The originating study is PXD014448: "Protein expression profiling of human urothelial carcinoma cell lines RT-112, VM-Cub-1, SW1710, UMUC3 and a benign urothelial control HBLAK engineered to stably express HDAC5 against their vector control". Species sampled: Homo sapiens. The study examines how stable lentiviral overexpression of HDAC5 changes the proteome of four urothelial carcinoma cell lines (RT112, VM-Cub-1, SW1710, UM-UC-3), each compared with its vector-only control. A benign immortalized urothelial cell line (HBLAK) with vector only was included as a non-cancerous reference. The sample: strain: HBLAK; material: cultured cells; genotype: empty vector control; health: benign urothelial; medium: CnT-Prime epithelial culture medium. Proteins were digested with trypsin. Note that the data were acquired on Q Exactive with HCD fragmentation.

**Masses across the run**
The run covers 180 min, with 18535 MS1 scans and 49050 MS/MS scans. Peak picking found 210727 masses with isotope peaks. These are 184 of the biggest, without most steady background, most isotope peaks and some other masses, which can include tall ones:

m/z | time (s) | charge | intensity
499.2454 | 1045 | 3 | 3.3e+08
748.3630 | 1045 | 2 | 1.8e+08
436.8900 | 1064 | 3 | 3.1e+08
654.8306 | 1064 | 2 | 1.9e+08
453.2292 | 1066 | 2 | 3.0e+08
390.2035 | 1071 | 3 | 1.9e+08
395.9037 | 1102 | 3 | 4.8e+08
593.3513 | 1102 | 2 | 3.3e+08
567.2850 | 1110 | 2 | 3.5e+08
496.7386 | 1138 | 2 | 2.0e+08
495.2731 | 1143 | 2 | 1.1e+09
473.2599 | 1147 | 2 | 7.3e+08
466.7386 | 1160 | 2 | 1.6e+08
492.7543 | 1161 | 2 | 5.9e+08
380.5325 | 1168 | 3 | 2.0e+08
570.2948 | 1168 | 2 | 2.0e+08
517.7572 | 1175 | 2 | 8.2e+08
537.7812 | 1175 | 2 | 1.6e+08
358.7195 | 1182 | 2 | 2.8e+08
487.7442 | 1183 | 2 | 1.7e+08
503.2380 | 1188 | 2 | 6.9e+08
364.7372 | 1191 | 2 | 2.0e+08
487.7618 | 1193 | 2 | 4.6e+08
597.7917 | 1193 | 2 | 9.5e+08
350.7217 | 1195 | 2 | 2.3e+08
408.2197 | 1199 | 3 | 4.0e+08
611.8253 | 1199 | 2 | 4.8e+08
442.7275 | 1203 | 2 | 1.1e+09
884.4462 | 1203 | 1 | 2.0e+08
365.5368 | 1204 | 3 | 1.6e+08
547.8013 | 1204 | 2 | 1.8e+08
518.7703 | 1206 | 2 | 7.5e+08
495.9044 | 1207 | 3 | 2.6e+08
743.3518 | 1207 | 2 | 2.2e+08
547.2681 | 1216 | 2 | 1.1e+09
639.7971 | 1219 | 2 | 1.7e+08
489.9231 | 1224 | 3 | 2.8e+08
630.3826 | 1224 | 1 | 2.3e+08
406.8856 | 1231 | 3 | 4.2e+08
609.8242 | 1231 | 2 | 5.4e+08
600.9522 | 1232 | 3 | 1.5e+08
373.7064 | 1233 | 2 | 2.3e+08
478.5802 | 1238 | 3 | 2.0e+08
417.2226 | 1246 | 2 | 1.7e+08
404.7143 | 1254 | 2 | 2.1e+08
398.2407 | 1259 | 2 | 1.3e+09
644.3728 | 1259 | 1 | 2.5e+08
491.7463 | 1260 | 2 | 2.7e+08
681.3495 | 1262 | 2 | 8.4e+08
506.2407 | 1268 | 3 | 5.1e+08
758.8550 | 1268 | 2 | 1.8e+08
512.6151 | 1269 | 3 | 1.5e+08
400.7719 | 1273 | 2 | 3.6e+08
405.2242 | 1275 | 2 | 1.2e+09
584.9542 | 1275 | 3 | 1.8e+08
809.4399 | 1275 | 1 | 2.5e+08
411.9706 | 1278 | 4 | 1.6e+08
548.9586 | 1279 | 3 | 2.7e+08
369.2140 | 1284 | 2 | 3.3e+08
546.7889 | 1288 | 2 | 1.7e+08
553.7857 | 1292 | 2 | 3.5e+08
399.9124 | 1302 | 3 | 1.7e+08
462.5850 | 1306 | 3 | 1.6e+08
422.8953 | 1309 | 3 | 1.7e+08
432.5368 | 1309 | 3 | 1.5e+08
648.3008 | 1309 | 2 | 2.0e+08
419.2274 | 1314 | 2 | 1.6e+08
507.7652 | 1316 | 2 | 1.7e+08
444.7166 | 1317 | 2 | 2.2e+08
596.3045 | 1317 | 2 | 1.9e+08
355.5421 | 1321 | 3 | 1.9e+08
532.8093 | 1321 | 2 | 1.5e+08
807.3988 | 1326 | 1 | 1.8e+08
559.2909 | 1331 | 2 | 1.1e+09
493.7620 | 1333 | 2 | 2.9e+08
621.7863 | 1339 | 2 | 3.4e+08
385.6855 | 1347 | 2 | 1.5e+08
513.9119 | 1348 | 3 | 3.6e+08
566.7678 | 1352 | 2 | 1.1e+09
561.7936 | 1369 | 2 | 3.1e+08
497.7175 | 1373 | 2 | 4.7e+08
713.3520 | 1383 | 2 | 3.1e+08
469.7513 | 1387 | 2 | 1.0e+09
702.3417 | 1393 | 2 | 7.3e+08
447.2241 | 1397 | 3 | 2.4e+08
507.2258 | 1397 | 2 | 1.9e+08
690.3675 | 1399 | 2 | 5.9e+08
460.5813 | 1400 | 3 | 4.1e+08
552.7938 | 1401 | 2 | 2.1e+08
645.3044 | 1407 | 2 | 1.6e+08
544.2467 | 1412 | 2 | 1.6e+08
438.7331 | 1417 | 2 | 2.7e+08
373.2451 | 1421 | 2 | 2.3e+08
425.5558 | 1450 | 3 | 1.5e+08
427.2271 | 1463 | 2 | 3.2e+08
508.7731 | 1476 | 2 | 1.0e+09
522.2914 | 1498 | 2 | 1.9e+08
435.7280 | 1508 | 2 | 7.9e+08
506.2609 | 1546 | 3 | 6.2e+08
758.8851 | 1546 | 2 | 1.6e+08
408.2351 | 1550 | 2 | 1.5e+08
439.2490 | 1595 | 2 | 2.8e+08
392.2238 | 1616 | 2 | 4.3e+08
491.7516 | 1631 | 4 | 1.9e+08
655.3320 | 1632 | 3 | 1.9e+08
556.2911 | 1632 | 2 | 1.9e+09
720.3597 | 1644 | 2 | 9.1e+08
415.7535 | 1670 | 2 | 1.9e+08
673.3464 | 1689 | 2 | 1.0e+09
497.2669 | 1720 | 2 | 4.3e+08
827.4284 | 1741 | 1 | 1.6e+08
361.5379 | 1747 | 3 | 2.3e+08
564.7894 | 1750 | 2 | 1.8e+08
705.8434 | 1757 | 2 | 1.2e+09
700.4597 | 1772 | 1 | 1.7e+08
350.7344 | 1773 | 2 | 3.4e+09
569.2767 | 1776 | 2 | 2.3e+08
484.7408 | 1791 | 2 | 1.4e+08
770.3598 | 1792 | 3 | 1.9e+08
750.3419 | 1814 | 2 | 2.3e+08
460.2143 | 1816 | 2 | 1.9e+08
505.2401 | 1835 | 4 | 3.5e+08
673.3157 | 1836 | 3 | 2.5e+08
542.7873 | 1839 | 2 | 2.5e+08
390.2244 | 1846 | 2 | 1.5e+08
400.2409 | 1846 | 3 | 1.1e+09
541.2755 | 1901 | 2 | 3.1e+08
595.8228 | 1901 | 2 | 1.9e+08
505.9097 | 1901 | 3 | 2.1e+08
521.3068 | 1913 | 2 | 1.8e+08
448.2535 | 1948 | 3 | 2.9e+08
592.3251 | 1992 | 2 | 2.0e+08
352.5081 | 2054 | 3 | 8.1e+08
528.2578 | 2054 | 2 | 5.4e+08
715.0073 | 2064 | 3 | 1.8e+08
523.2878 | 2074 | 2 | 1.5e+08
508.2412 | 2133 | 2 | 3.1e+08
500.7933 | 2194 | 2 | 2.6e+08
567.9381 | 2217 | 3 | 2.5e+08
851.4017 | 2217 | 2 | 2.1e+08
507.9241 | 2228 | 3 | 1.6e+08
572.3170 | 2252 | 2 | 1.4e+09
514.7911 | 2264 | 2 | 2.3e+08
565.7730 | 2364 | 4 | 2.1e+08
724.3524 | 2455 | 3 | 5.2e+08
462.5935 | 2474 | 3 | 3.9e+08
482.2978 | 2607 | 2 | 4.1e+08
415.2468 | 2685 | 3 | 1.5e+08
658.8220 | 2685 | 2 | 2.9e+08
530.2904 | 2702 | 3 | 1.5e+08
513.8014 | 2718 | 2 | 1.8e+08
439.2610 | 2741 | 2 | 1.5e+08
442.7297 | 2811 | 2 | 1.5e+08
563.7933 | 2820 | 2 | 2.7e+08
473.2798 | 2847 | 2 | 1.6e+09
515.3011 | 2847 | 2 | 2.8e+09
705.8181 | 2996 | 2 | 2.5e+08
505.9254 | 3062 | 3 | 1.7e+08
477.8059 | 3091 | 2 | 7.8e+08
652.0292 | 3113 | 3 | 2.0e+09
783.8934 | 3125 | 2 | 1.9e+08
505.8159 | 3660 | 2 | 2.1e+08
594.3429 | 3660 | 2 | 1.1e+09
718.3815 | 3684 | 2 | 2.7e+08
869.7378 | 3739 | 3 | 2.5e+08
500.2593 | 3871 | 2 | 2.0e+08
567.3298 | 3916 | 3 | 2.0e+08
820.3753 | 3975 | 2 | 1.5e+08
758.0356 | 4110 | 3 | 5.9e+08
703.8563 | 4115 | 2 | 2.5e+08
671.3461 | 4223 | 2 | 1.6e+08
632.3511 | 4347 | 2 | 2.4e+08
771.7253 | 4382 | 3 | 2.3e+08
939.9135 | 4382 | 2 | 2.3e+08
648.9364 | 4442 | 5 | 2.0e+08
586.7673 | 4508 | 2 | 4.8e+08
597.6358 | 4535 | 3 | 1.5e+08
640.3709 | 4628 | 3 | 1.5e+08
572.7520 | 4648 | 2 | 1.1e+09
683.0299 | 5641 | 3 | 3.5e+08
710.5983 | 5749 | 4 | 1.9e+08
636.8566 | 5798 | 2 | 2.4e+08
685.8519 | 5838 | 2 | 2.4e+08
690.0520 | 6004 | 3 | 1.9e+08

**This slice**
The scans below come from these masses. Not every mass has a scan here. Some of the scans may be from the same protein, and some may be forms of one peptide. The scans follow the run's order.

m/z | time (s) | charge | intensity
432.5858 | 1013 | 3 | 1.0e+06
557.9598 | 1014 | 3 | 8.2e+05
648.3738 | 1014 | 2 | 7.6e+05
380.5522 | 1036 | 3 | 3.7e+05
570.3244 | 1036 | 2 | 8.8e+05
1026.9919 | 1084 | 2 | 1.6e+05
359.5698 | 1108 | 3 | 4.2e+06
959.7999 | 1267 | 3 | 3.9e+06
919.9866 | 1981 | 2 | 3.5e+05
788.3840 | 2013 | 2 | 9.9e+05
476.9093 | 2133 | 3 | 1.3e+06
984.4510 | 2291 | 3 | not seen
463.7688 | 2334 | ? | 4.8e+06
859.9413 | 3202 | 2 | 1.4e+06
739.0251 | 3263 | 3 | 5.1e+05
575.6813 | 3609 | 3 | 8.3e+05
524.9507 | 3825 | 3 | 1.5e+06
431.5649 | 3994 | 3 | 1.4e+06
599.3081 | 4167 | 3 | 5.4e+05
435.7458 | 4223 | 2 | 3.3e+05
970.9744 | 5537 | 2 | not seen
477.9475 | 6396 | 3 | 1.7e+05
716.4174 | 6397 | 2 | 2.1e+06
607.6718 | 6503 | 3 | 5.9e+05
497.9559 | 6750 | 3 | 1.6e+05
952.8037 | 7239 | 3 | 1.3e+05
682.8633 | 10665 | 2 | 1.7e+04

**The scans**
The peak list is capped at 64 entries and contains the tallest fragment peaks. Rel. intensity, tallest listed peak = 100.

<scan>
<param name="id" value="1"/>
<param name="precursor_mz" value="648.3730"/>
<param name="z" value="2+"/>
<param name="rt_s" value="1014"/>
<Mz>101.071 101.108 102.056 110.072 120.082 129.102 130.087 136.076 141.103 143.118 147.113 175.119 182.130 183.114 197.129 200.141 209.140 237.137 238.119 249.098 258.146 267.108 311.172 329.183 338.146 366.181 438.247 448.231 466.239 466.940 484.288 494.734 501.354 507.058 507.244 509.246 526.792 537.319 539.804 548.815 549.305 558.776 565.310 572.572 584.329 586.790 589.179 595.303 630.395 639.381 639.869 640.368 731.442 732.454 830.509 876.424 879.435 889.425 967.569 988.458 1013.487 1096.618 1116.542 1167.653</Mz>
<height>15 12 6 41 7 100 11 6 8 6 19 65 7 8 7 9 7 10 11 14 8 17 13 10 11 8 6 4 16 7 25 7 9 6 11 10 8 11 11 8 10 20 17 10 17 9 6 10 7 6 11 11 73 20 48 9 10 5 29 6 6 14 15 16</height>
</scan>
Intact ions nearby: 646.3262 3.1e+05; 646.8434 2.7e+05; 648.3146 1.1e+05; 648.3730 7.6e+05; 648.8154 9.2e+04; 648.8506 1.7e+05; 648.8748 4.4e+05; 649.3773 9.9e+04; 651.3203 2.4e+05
Peaks accounted for: a1+ 101.11, imm. E 102.06, imm. H 110.07, y1+ 175.12, b2-H2O+ 182.13, b2-NH3+ 183.11, b2+ 200.14, internal HV-CO 209.14, internal HV 237.14, internal EH-H2O 249.10, internal EH 267.11, b3-H2O+ 311.17, b3+ 329.18, internal AEH 338.15, a4+ 438.25, b4-H2O+ 448.23, b4+ 466.24, y8++ 484.29, y4+ 501.35, a5+ 537.32, y9-H2O++ 539.80, y9++ 548.82, b5+ 565.31, y10++ 584.33, y5+ 630.40, prec-NH3++ 639.87, prec-NH3++ M+1 640.37, y6+ 731.44, y7+ 830.51, y8+ 967.57, y9+ 1096.62, y10+ 1167.65
Rank 1: KAEHVTEVVKR (99%)

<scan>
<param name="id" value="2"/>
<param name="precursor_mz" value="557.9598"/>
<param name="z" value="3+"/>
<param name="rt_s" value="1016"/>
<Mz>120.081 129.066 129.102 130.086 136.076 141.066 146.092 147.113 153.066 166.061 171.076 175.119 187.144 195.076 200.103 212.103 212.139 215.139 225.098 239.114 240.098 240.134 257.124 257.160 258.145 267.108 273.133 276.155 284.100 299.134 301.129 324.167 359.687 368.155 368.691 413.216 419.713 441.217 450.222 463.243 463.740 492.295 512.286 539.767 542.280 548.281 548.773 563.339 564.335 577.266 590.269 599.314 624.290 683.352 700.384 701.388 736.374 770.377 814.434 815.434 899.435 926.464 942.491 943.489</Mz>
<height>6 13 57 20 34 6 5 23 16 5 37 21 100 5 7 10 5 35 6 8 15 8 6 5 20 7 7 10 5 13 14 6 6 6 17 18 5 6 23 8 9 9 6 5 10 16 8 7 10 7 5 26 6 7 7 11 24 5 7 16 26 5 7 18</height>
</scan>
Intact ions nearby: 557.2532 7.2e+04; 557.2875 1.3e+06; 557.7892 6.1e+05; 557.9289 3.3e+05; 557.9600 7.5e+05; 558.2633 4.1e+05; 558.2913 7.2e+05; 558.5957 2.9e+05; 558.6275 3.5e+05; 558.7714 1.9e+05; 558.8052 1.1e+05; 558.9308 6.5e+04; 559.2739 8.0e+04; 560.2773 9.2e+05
Peaks accounted for: y1-H2O+ 129.10, y1-NH3+ 130.09, y1+ 147.11, b2-H2O+ 239.11, b2-NH3+ 240.10, b2+ 257.12, y2-H2O+ 257.16, y2-NH3+ 258.15, b3-NH3+ 368.16, b9-H2O++ 577.27
Rank 1: QQQQQQHQHLLQK (60%); or something unlisted (40%)
Probably co-isolated: TLYHSVHEK (2+), giving b2+ 215.14, y2+ 276.16, y3+ 413.22, y4+ 512.29, y5+ 599.31, y6+ 736.37, y7+ 899.44

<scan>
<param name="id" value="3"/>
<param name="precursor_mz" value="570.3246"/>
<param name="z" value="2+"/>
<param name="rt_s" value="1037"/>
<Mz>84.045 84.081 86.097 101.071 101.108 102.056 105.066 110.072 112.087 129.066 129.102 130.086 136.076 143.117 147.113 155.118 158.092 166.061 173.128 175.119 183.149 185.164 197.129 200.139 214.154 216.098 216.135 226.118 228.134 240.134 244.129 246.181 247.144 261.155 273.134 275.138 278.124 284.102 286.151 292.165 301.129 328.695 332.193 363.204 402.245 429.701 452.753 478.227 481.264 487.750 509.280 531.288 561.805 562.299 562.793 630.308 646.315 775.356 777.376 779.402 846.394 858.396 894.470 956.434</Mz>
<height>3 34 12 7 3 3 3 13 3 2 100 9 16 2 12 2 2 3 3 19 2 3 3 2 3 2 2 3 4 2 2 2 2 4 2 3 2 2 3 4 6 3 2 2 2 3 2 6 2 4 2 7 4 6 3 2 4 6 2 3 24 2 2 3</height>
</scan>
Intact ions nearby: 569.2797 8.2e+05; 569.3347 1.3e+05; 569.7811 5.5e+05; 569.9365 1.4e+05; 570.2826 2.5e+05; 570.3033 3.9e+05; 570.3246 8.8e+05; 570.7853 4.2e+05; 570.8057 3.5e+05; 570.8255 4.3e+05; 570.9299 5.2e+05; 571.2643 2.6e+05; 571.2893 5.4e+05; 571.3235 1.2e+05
Peaks accounted for: imm. E-H2O 84.05, imm. K-NH3 84.08, a1+ 101.11, imm. E 102.06, imm. H 110.07, y1-H2O+ 129.10, y1-NH3+ 130.09, y1+ 147.11, b2+ 200.14, y2+ 246.18, prec-NH3++ 561.81, b7-H2O+ 777.38, b8+ 894.47
Rank 1: KAEHVTEVVK (90%)
Probably co-isolated: YKAEDEVQR (2+), giving y1+ 175.12, b2+ 292.17, b3+ 363.20, y3+ 402.25, y4+ 531.29, y5+ 646.32, y6+ 775.36, y7+ 846.39

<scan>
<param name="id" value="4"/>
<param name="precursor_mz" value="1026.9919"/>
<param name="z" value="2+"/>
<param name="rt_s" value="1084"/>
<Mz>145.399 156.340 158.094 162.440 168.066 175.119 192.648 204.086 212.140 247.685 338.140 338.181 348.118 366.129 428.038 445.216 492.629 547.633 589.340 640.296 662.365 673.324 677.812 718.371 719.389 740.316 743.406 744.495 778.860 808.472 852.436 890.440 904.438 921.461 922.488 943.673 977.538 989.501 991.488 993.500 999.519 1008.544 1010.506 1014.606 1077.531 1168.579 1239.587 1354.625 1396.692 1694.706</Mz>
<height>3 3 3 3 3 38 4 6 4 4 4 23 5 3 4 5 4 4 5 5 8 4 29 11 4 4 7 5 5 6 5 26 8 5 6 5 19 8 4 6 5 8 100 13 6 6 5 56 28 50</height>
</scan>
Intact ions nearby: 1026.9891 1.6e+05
Peaks accounted for: -
Rank 1: unidentified

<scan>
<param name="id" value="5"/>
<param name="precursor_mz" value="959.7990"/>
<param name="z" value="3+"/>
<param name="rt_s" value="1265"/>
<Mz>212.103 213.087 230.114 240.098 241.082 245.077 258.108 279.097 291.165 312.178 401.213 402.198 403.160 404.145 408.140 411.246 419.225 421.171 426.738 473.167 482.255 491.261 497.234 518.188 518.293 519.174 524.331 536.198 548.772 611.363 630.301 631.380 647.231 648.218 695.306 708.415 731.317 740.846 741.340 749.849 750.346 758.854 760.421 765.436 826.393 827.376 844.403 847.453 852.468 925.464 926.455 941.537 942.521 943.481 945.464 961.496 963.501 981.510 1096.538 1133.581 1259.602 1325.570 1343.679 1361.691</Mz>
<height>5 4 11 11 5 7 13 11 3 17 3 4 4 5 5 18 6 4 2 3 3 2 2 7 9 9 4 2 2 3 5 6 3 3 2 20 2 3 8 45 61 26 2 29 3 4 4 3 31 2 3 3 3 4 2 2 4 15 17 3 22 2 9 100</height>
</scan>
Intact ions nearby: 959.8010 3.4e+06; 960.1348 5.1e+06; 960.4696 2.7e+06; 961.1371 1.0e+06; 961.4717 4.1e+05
Peaks accounted for: -
Rank 1: unknown

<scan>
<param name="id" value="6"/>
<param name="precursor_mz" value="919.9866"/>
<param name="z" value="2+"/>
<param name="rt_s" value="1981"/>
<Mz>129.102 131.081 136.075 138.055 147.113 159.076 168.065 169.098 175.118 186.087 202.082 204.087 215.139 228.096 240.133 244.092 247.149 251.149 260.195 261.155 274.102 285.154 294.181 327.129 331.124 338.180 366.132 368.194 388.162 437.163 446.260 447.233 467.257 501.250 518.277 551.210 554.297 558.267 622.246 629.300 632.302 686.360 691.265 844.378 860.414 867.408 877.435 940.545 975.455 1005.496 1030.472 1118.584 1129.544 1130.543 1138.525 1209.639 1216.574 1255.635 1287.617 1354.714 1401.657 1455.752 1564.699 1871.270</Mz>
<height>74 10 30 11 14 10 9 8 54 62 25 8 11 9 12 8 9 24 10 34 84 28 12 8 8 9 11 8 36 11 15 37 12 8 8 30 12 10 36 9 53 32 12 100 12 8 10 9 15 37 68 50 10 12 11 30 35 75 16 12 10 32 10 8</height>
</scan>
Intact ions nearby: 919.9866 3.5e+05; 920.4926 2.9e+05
Peaks accounted for: y1+ 175.12, b2+ 186.09, b3+ 285.15, internal TVH 338.18, y4+ 447.23, b5-H2O+ 467.26, y5-H2O+ 558.27, y8-NH3+ 860.41, y8+ 877.44, y9+ 1005.50, y10+ 1118.58, y11+ 1255.64, y12+ 1354.71, y13+ 1455.75
Rank 1: GQVVTVHLQTSLENGTR (99%)

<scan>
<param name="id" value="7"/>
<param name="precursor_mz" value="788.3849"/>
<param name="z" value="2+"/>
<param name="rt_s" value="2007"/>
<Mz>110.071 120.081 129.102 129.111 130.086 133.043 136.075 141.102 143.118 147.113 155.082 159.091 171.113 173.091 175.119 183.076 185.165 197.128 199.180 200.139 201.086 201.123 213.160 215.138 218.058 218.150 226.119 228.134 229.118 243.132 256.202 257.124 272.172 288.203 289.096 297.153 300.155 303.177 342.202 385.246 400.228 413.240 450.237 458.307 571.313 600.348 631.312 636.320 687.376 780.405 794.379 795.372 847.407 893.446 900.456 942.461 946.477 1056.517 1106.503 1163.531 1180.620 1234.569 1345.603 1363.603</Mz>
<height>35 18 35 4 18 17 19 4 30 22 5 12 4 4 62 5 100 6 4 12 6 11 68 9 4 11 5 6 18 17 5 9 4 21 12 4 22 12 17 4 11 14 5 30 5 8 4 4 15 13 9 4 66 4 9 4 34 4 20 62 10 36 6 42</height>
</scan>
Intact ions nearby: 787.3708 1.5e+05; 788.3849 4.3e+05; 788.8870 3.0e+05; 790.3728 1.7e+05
Peaks accounted for: imm. C(cam) 133.04, internal AV-CO 143.12, internal AV 171.11, internal EA-CO 173.09, y1+ 175.12, internal EA-H2O 183.08, a2+ 185.17, internal EA 201.09, internal VE-CO 201.12, b2+ 213.16, internal GC(+57.02) 218.06, internal VE 229.12, y2+ 288.20, internal AGC(+57.02) 289.10, internal VEA 300.16, b3+ 342.20, a4+ 385.25, b4+ 413.24, y4+ 458.31, y6+ 687.38, y7+ 847.41, y8+ 946.48, y9+ 1106.50, y10+ 1163.53, y11+ 1234.57, y12-H2O+ 1345.60, y12+ 1363.60
Rank 1: IVEAGC(+57.02)VC(+57.02)NDAVIR (99%)

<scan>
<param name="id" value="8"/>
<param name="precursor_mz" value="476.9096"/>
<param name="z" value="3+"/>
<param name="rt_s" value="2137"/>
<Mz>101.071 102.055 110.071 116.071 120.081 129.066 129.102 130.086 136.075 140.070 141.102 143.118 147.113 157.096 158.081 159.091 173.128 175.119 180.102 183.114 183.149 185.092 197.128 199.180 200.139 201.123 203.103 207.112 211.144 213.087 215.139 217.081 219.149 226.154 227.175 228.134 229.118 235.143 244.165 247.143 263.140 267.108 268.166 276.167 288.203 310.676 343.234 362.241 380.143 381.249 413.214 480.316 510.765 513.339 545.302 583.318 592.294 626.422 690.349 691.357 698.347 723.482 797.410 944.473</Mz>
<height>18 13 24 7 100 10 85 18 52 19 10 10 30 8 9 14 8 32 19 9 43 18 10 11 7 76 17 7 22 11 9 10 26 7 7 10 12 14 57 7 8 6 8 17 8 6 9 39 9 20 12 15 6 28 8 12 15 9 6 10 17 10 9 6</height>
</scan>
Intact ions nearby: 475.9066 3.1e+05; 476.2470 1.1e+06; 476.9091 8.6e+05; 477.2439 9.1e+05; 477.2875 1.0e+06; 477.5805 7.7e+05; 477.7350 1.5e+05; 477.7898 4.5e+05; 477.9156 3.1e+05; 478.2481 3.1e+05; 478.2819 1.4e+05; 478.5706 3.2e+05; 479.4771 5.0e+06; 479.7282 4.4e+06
Peaks accounted for: a2+ 101.07, imm. E 102.06, imm. H 110.07, imm. F 120.08, b2+ 129.07, y1-H2O+ 129.10, y1-NH3+ 130.09, y1+ 147.11, a3+ 200.14, y3++ 207.11, b3+ 228.13, y3+ 413.21, y5+ 583.32, y10-H2O++ 592.29, y6+ 698.35, y7+ 797.41, y8+ 944.47
Rank 1: AGVQEFVDGLHEK (99%)

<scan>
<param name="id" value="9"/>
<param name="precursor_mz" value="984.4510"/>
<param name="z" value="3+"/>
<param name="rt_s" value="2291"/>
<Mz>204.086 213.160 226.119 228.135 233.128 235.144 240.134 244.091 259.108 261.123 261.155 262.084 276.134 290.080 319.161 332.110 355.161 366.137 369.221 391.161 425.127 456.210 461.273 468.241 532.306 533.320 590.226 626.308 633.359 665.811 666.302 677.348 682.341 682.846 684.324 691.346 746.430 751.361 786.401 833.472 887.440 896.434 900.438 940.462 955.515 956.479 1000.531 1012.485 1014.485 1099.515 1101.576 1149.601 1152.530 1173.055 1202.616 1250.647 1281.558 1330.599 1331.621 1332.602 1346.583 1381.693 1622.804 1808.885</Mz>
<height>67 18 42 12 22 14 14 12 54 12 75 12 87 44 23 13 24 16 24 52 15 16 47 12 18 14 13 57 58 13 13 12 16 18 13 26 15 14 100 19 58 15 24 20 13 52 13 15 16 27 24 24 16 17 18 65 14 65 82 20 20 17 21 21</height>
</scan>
Peaks accounted for: b2-NH3+ 259.11, y2+ 261.16, b2+ 276.13, internal DSE 332.11, b3+ 391.16, y4+ 461.27, y5+ 532.31, y6+ 633.36, y7+ 746.43, y8+ 833.47, y17-NH3++ 896.43, y19++ 1012.49, y21++ 1099.52, y11+ 1149.60, y22++ 1173.06, y12+ 1250.65, y15+ 1622.80, y17+ 1808.89
Rank 1: FQDSEFSSSQGEDEKTSQTSLTASINK (99%)

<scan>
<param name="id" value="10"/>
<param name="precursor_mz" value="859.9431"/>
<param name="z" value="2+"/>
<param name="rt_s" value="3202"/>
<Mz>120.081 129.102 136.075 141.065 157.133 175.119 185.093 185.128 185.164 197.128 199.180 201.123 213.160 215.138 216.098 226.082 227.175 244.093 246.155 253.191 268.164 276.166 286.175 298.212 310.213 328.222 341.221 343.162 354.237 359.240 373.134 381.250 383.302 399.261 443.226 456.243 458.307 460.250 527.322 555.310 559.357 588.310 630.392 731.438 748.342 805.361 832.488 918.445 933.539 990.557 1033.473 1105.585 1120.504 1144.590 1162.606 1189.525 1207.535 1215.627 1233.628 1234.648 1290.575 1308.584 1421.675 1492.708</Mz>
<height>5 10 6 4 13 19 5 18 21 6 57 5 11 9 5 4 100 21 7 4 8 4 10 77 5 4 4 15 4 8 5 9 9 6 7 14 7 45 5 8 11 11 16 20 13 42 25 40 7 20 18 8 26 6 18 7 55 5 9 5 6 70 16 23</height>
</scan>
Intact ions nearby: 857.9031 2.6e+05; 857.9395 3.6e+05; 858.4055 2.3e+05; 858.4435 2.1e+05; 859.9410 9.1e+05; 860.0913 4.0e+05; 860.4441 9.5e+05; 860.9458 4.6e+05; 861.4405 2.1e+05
Peaks accounted for: internal LA-CO 157.13, internal PS 185.09, internal LA 185.13, internal LT-H2O 197.13, a2+ 199.18, internal LT 215.14, b2+ 227.18, internal ALT-H2O 268.16, y2+ 276.17, internal ALT 286.18, b3+ 298.21, internal LALT 399.26, y4-NH3+ 443.23, y4+ 460.25, y5+ 588.31, y6+ 748.34, y7+ 805.36, y8+ 918.45, y9+ 1033.47, y10+ 1120.50, y11-H2O+ 1189.53, y11+ 1207.54, y12-H2O+ 1290.58, y12+ 1308.58, y13+ 1421.68, y14+ 1492.71
Rank 1: LLALTSSDLGC(+57.02)QPSRT (99%)

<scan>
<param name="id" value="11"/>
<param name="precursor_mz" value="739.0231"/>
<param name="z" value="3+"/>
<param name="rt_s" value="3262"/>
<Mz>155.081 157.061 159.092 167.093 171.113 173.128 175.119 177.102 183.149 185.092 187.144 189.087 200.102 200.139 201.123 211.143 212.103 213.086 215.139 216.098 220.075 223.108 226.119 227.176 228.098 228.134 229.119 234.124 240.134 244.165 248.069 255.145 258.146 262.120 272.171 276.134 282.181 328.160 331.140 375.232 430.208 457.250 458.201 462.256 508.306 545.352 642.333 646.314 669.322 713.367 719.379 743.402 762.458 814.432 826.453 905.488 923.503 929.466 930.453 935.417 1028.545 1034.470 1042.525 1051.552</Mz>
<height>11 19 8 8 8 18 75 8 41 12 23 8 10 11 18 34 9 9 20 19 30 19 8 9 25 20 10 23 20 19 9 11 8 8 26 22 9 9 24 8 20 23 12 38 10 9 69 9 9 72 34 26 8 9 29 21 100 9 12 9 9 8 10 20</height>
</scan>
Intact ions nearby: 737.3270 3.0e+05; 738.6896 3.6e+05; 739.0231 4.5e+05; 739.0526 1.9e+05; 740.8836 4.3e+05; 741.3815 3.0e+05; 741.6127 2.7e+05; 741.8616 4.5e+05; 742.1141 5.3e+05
Peaks accounted for: y1+ 175.12, b3+ 226.12, y2-NH3+ 255.15, y2+ 272.17, internal APL 282.18, internal AVC(+57.02) 331.14, y4+ 457.25, b5-H2O+ 458.20, y9++ 462.26, y6+ 642.33, b7+ 646.31, y7+ 713.37, y8+ 826.45, y9+ 923.50, b10+ 1034.47, y11+ 1051.55
Rank 1: AGPSYAVC(+57.02)EVEGAPLAGQGQPR at M+1 (99%)

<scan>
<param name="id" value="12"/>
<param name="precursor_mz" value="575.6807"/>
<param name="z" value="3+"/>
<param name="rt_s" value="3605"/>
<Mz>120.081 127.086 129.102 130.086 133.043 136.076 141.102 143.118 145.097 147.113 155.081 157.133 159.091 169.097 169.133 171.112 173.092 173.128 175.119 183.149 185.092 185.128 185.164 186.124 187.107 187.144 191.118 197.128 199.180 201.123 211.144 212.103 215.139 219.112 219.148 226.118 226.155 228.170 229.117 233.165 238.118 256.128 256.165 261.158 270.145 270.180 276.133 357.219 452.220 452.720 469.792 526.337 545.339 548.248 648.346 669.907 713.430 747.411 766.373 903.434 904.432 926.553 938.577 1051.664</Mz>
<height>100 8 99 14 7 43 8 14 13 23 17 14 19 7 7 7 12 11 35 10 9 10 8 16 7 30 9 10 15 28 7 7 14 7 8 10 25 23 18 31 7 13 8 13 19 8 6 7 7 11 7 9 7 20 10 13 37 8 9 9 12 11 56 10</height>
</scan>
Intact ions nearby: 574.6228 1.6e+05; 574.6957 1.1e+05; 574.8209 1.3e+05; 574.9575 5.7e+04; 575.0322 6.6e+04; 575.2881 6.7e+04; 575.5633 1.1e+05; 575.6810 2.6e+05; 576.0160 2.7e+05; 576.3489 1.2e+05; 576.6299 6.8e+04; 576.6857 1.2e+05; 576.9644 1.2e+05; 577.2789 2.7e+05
Peaks accounted for: a2+ 145.10, b2-H2O+ 155.08, b2+ 173.09, y1+ 175.12, b3-H2O+ 256.13, y7++ 357.22, y9++ 469.79, y10++ 526.34, y5+ 545.34, y13++ 669.91, y7+ 713.43, y9+ 938.58, y10+ 1051.66
Rank 1: ATTITSVLPKPALVASR (90%)

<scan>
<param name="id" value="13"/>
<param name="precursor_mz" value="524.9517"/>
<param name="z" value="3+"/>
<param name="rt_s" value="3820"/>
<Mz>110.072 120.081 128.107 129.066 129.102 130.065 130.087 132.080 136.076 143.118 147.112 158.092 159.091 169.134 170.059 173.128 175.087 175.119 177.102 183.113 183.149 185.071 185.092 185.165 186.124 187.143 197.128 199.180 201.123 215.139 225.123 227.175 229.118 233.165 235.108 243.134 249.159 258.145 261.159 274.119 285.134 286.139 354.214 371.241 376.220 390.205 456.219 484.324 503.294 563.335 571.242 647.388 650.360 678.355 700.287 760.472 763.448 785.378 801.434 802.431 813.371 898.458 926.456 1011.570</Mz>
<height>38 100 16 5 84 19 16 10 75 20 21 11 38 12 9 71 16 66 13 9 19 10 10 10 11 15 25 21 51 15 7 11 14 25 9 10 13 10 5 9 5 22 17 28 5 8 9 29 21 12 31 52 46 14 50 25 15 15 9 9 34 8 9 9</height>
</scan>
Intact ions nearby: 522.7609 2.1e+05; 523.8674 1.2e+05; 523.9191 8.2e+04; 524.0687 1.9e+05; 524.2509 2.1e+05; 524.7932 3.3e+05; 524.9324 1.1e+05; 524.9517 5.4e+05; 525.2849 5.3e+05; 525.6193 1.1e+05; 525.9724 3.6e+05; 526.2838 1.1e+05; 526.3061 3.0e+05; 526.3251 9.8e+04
Peaks accounted for: imm. Y 136.08, y1-NH3+ 158.09, y1+ 175.12, y3++ 186.12, y3-NH3+ 354.21, y3+ 371.24, b4+ 456.22, y4+ 484.32, b5+ 571.24, y5+ 647.39, b6+ 700.29, y6+ 760.47, a7+ 785.38, b7+ 813.37, a8+ 898.46, b8+ 926.46
Rank 1: RSPDDELLYLPVR (99%)

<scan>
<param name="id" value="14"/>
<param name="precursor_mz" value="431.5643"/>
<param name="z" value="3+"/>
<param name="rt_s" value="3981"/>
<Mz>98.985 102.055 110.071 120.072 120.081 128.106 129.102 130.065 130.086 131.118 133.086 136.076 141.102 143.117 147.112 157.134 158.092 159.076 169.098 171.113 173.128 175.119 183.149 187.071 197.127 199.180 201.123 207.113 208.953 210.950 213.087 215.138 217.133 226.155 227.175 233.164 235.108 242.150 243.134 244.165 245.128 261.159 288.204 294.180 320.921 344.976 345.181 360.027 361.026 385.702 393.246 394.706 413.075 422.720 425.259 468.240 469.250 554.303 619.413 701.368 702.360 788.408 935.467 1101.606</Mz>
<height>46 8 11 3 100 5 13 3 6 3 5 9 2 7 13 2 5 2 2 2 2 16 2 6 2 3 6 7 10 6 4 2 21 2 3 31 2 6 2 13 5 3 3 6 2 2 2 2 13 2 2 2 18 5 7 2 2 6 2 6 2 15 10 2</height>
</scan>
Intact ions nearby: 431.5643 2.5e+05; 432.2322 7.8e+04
Peaks accounted for: imm. E 102.06, imm. H 110.07, imm. F 120.08, y1-NH3+ 158.09, y1+ 175.12, internal FS-CO 207.11, internal PF-CO 217.13, a2+ 233.16, internal FS 235.11, internal PF 245.13, b2+ 261.16, y2+ 288.20, y6-H2O++ 385.70, y6++ 394.71, y3+ 425.26, y7++ 468.24, y4+ 554.30, y5+ 701.37, y6+ 788.41, y7+ 935.47
Rank 1: FLPFSFEHIR (99%)

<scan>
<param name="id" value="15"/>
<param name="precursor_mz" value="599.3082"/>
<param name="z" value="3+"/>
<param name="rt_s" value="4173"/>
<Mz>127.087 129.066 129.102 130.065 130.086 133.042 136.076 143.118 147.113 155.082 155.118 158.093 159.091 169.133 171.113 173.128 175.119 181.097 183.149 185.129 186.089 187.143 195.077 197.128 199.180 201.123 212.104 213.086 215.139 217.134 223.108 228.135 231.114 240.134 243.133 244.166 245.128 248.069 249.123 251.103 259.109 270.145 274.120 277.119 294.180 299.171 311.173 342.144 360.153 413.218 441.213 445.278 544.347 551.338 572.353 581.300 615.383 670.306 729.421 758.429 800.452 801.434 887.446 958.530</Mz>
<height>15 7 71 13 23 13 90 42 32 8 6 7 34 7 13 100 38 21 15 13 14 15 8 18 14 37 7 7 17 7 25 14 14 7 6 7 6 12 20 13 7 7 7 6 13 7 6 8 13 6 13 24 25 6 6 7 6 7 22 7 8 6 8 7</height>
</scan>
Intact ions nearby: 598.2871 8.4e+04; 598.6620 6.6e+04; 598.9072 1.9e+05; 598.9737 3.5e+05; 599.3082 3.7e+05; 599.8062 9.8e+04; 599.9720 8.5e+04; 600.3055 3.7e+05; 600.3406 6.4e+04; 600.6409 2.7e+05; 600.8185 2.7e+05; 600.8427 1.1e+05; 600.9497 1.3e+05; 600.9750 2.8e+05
Peaks accounted for: y1-H2O+ 129.10, y1-NH3+ 130.09, imm. C(cam) 133.04, y1+ 147.11, a2+ 249.12, b2-H2O+ 259.11, b2+ 277.12, b3-H2O+ 360.15, y5+ 445.28, y6+ 544.35, y7+ 615.38, y8+ 729.42, y11+ 958.53
Rank 1: EFTVC(+57.02)SIGTANAVAGAVK at M+1 (90%)

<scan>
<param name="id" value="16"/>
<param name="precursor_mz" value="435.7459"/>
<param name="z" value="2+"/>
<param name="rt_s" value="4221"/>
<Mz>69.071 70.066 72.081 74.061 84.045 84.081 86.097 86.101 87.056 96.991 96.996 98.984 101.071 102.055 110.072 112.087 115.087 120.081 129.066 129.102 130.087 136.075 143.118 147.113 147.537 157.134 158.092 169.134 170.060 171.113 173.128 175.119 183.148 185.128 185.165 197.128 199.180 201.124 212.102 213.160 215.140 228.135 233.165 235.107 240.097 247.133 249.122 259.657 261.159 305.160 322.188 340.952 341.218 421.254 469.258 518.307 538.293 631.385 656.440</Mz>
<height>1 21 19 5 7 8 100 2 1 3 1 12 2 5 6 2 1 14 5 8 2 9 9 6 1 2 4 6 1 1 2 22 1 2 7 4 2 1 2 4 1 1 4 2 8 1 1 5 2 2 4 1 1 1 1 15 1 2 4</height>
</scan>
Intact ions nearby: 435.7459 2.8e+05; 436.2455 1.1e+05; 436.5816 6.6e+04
Peaks accounted for: imm. P 70.07, imm. V 72.08, a1+ 84.05, imm. L/I 86.10, imm. Q 101.07, imm. R-NH3 112.09, imm. F 120.08, y1-NH3+ 158.09, internal PV-CO 169.13, y1+ 175.12, internal PV 197.13, a2+ 212.10, b2+ 240.10, y4++ 259.66, y2-NH3+ 305.16, y2+ 322.19, y3+ 421.25, y4+ 518.31, y5+ 631.39
Rank 1: (-17.03)-QQIPVFR (99%)

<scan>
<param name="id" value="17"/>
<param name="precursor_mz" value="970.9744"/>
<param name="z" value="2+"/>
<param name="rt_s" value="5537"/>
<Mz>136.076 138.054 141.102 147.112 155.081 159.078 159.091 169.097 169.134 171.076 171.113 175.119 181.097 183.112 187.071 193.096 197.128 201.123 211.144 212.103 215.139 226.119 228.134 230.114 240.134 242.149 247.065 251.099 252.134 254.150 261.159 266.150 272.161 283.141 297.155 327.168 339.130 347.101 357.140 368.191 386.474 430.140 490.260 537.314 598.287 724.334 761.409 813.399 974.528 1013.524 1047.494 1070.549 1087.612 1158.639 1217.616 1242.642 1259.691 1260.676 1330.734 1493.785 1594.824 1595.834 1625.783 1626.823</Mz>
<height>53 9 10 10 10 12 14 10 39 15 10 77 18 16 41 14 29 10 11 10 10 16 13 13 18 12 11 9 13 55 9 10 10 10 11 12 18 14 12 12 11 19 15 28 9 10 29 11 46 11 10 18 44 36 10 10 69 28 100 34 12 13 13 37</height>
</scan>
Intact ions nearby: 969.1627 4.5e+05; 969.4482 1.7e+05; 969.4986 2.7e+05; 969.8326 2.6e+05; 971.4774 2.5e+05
Peaks accounted for: imm. Y 136.08, a2+ 159.08, internal VA 171.11, y1+ 175.12, internal SL-H2O 183.11, b2+ 187.07, internal SL 201.12, internal LN 228.13, internal ASL-H2O 254.15, internal ASL 272.16, b3+ 347.10, b4-H2O+ 430.14, y4+ 490.26, y7+ 761.41, y9+ 974.53, y10+ 1087.61, y11+ 1158.64, y12+ 1259.69, y13+ 1330.73, y14+ 1493.79, y15+ 1594.82, y15+ M+1 1595.83
Rank 1: DAC(+57.02)TYATALNVASLSVER (99%)

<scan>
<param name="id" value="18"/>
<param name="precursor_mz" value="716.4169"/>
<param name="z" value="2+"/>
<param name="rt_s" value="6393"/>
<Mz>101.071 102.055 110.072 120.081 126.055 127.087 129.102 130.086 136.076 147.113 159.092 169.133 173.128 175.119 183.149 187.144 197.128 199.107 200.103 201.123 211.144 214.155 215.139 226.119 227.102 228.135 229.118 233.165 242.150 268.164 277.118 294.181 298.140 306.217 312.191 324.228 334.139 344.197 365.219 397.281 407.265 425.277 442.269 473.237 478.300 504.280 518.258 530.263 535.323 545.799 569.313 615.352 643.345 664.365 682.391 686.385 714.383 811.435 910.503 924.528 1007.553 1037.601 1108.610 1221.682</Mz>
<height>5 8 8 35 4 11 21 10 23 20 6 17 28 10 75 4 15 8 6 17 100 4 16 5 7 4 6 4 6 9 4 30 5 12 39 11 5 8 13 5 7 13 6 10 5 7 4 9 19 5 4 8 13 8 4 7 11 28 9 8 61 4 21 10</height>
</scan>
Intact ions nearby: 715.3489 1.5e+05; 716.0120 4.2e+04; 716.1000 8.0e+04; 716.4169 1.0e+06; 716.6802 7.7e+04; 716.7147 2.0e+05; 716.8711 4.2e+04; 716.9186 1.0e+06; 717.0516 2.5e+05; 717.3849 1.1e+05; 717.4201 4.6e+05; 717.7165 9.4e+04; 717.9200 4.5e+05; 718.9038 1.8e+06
Peaks accounted for: imm. E 102.06, imm. F 120.08, y1-H2O+ 129.10, y1-NH3+ 130.09, y1+ 147.11, internal PV-CO 169.13, a2+ 183.15, internal LT-CO 187.14, internal PV 197.13, internal TP 199.11, b2+ 211.14, internal LT 215.14, internal GLA 242.15, internal FE 277.12, y2+ 294.18, b3-H2O+ 306.22, internal PLT 312.19, b3+ 324.23, internal FEG 334.14, internal PVF 344.20, y3+ 365.22, a4+ 397.28, b4-H2O+ 407.27, b4+ 425.28, internal PVFE 473.24, y4+ 478.30, y9++ 504.28, internal PVFEG 530.26, y5+ 535.32, y10-H2O++ 545.80, internal PVFEGL 643.35, y6+ 664.37, y7+ 811.44, y8+ 910.50, y9+ 1007.55, y10+ 1108.61, y11+ 1221.68
Rank 1: LPLTPVFEGLAFK (99%)

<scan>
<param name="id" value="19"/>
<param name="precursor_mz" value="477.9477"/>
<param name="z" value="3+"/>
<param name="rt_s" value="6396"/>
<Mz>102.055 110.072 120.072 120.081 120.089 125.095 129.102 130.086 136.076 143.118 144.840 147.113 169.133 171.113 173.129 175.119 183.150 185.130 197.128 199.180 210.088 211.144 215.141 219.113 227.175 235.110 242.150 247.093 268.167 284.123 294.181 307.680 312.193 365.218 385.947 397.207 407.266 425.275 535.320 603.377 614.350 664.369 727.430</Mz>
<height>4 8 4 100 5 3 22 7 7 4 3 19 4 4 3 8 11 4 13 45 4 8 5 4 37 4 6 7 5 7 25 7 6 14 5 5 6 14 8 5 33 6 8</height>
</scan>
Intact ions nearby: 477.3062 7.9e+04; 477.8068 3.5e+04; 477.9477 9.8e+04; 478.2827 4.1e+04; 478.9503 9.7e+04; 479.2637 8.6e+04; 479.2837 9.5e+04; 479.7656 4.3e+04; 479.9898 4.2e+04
Same neutral mass as scan 18, at another charge and at about the same time. Recurring here: scan 18's b2+, b4+, y1+, y2+, y3+, y5+ and y6+.
Peaks accounted for: imm. E 102.06, imm. F 120.08, y1-H2O+ 129.10, y1-NH3+ 130.09, internal GL-CO 143.12, y1+ 147.11, internal PV-CO 169.13, internal GL 171.11, a2+ 183.15, internal LA 185.13, internal PV 197.13, b2+ 211.14, internal LT 215.14, internal AF 219.11, internal GLA 242.15, y5++ 268.17, y2+ 294.18, internal PLT 312.19, y3+ 365.22, b4-H2O+ 407.27, b4+ 425.28, y5+ 535.32, y6+ 664.37
Rank 1: LPLTPVFEGLAFK (99%)

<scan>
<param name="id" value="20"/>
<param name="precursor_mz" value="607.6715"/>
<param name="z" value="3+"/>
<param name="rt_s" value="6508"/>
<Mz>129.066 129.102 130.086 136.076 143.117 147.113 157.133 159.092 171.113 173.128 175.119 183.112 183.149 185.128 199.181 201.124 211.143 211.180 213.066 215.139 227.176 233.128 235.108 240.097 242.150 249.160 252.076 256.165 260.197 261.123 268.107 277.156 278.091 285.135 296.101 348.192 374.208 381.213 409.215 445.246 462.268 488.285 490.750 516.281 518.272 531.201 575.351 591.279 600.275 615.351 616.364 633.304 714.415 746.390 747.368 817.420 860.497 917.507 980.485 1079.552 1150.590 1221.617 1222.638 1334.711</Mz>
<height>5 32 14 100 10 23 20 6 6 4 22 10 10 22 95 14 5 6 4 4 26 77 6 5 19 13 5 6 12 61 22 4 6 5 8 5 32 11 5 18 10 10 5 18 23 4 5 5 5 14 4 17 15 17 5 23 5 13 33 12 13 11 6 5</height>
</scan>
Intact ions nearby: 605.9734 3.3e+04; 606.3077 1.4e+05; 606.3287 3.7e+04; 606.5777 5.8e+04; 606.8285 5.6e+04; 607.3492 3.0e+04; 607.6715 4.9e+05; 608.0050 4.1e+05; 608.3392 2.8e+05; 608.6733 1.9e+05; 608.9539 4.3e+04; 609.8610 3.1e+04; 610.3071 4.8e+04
Peaks accounted for: y1-H2O+ 129.10, y1-NH3+ 130.09, imm. Y 136.08, internal AV-CO 143.12, y1+ 147.11, internal LA-CO 157.13, internal AV 171.11, internal LP-CO 183.15, internal LA 185.13, a2+ 199.18, internal LP 211.14, b2+ 227.18, internal PY-CO 233.13, internal YA 235.11, internal AAV 242.15, internal YL-CO 249.16, internal LAA 256.17, internal PY 261.12, internal YL 277.16, internal HF 285.14, internal YLA 348.19, internal LPY 374.21, y3+ 381.21, y7++ 409.22, internal PYLA 445.25, y8++ 490.75, internal PYLAA 516.28, y4+ 518.27, internal PYLAAV 615.35, y5+ 633.30, y6+ 746.39, y7+ 817.42, y8+ 980.49, y9+ 1079.55, y10+ 1150.59, y11+ 1221.62, y12+ 1334.71
Rank 1: LLPYLAAVYALDHFSK (99%)

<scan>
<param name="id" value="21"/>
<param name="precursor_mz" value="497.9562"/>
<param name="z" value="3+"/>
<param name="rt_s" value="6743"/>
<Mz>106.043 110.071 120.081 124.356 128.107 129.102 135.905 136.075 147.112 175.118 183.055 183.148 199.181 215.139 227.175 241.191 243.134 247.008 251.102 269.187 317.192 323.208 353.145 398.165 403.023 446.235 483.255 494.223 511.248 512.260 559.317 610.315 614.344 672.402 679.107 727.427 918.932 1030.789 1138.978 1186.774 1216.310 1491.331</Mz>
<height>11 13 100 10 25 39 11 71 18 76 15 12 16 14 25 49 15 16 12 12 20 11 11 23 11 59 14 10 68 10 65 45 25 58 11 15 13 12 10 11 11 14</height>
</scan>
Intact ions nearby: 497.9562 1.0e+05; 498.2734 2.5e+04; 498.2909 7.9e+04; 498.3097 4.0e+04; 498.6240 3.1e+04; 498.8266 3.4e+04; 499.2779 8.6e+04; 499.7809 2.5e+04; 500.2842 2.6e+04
Peaks accounted for: y1+ 175.12, y3+ 317.19, b3+ 398.17, y4+ 446.24, a4+ 483.26, b4-NH3+ 494.22, b4+ 511.25, y5+ 559.32, b5+ 610.32, y6+ 672.40
Rank 1: (+57.02)-DPQLVPILIEAAR (70%); or something unlisted (30%)

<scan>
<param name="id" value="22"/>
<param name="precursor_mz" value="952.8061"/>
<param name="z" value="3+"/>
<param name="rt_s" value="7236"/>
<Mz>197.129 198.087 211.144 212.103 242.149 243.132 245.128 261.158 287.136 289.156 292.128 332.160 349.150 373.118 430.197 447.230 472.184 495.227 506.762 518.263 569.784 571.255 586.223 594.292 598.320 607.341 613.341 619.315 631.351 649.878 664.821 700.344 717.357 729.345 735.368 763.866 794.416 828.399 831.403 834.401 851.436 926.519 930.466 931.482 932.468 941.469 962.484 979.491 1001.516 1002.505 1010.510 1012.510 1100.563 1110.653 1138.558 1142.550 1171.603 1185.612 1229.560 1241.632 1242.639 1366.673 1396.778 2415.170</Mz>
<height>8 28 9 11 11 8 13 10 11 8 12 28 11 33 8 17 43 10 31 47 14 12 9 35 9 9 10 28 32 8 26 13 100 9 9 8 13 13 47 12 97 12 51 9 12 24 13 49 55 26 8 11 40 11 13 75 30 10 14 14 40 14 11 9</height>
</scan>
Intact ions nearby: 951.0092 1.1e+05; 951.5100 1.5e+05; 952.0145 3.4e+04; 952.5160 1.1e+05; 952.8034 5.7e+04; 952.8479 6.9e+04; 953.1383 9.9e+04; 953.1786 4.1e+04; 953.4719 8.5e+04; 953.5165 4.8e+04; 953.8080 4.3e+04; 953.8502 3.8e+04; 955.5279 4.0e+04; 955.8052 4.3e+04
Peaks accounted for: internal LAG 242.15, internal AGSA 287.14, b3+ 332.16, internal PC(+57.02)D 373.12, internal PC(+57.02)DV 472.18, b4+ 495.23, internal PC(+57.02)DVV 571.26, b5+ 594.29, y6-NH3+ 700.34, y6+ 717.36, b7+ 828.40, y7+ 831.40, y8+ 930.47, b8+ 941.47, y9+ 1001.52, b9+ 1012.51, y10+ 1100.56, y11+ 1171.60, b11+ 1229.56, y12+ 1242.64
Rank 1: SPFYVSFLAGC(+57.02)VAGSAAAVAVNPC(+57.02)DVVK (99%)

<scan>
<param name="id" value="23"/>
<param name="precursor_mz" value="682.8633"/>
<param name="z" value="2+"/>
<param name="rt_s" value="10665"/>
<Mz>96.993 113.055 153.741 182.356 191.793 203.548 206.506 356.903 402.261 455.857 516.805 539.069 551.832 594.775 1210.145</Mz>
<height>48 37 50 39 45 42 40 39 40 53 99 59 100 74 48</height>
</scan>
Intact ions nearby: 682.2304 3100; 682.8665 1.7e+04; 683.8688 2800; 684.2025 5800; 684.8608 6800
Peaks accounted for: y3+ 402.26
Rank 1: EASFIEERRAR at M+1 (45%); or something unlisted (55%)

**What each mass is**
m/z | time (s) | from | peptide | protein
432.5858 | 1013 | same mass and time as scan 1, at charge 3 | KAEHVTEVVKR | TP63
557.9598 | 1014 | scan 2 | QQQQQQHQHLLQK (uncertain) | TP63, if the peptide is right
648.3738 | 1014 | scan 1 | KAEHVTEVVKR | TP63
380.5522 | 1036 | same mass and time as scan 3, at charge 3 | KAEHVTEVVK | TP63
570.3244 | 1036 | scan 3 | KAEHVTEVVK | TP63
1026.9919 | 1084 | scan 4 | unknown | -
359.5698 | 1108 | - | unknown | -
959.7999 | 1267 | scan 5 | unknown | -
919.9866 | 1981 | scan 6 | GQVVTVHLQTSLENGTR | FKBP8
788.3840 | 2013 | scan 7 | IVEAGC(+57.02)VC(+57.02)NDAVIR | ATP2C1
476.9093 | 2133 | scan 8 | AGVQEFVDGLHEK | TASOR
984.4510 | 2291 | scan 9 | FQDSEFSSSQGEDEKTSQTSLTASINK | FAM169A
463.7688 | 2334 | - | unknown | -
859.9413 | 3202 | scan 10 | LLALTSSDLGC(+57.02)QPSRT | TMEM192
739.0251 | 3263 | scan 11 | AGPSYAVC(+57.02)EVEGAPLAGQGQPR at M+1 | FAT2
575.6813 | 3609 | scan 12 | ATTITSVLPKPALVASR | CPS1
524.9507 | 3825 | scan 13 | RSPDDELLYLPVR | TP63
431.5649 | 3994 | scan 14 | FLPFSFEHIR | ATP6V0A1
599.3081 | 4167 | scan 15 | EFTVC(+57.02)SIGTANAVAGAVK at M+1 | NUP160
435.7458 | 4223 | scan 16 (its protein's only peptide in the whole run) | (-17.03)-QQIPVFR | NIT2 (rests on one peptide)
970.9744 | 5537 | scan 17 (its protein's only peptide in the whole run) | DAC(+57.02)TYATALNVASLSVER | NTSR1 (rests on one peptide)
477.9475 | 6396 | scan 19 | LPLTPVFEGLAFK | NUP160
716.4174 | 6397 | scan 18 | LPLTPVFEGLAFK | NUP160
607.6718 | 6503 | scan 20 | LLPYLAAVYALDHFSK | ACOX3
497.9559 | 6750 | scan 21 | (+57.02)-DPQLVPILIEAAR (uncertain) | NSDHL, if the peptide is right
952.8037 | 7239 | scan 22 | SPFYVSFLAGC(+57.02)VAGSAAAVAVNPC(+57.02)DVVK | SLC25A22
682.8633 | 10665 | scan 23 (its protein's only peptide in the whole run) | EASFIEERRAR at M+1 (only a guess) | CCDC183, if the peptide is right (rests on one peptide)

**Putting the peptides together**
- Scans 1, 3 and 13: 3 peptides of Tumor protein 63 (TP63, Q9H3D4). These scans cover residues 233-243 and 394-406 of its 680 residues. Scan 2 may belong here too.
- Scans 15, 18 and 19: 2 peptides of Nuclear pore complex protein Nup160 (NUP160, Q12769). These scans cover residues 61-78 and 1237-1249 of its 1436 residues.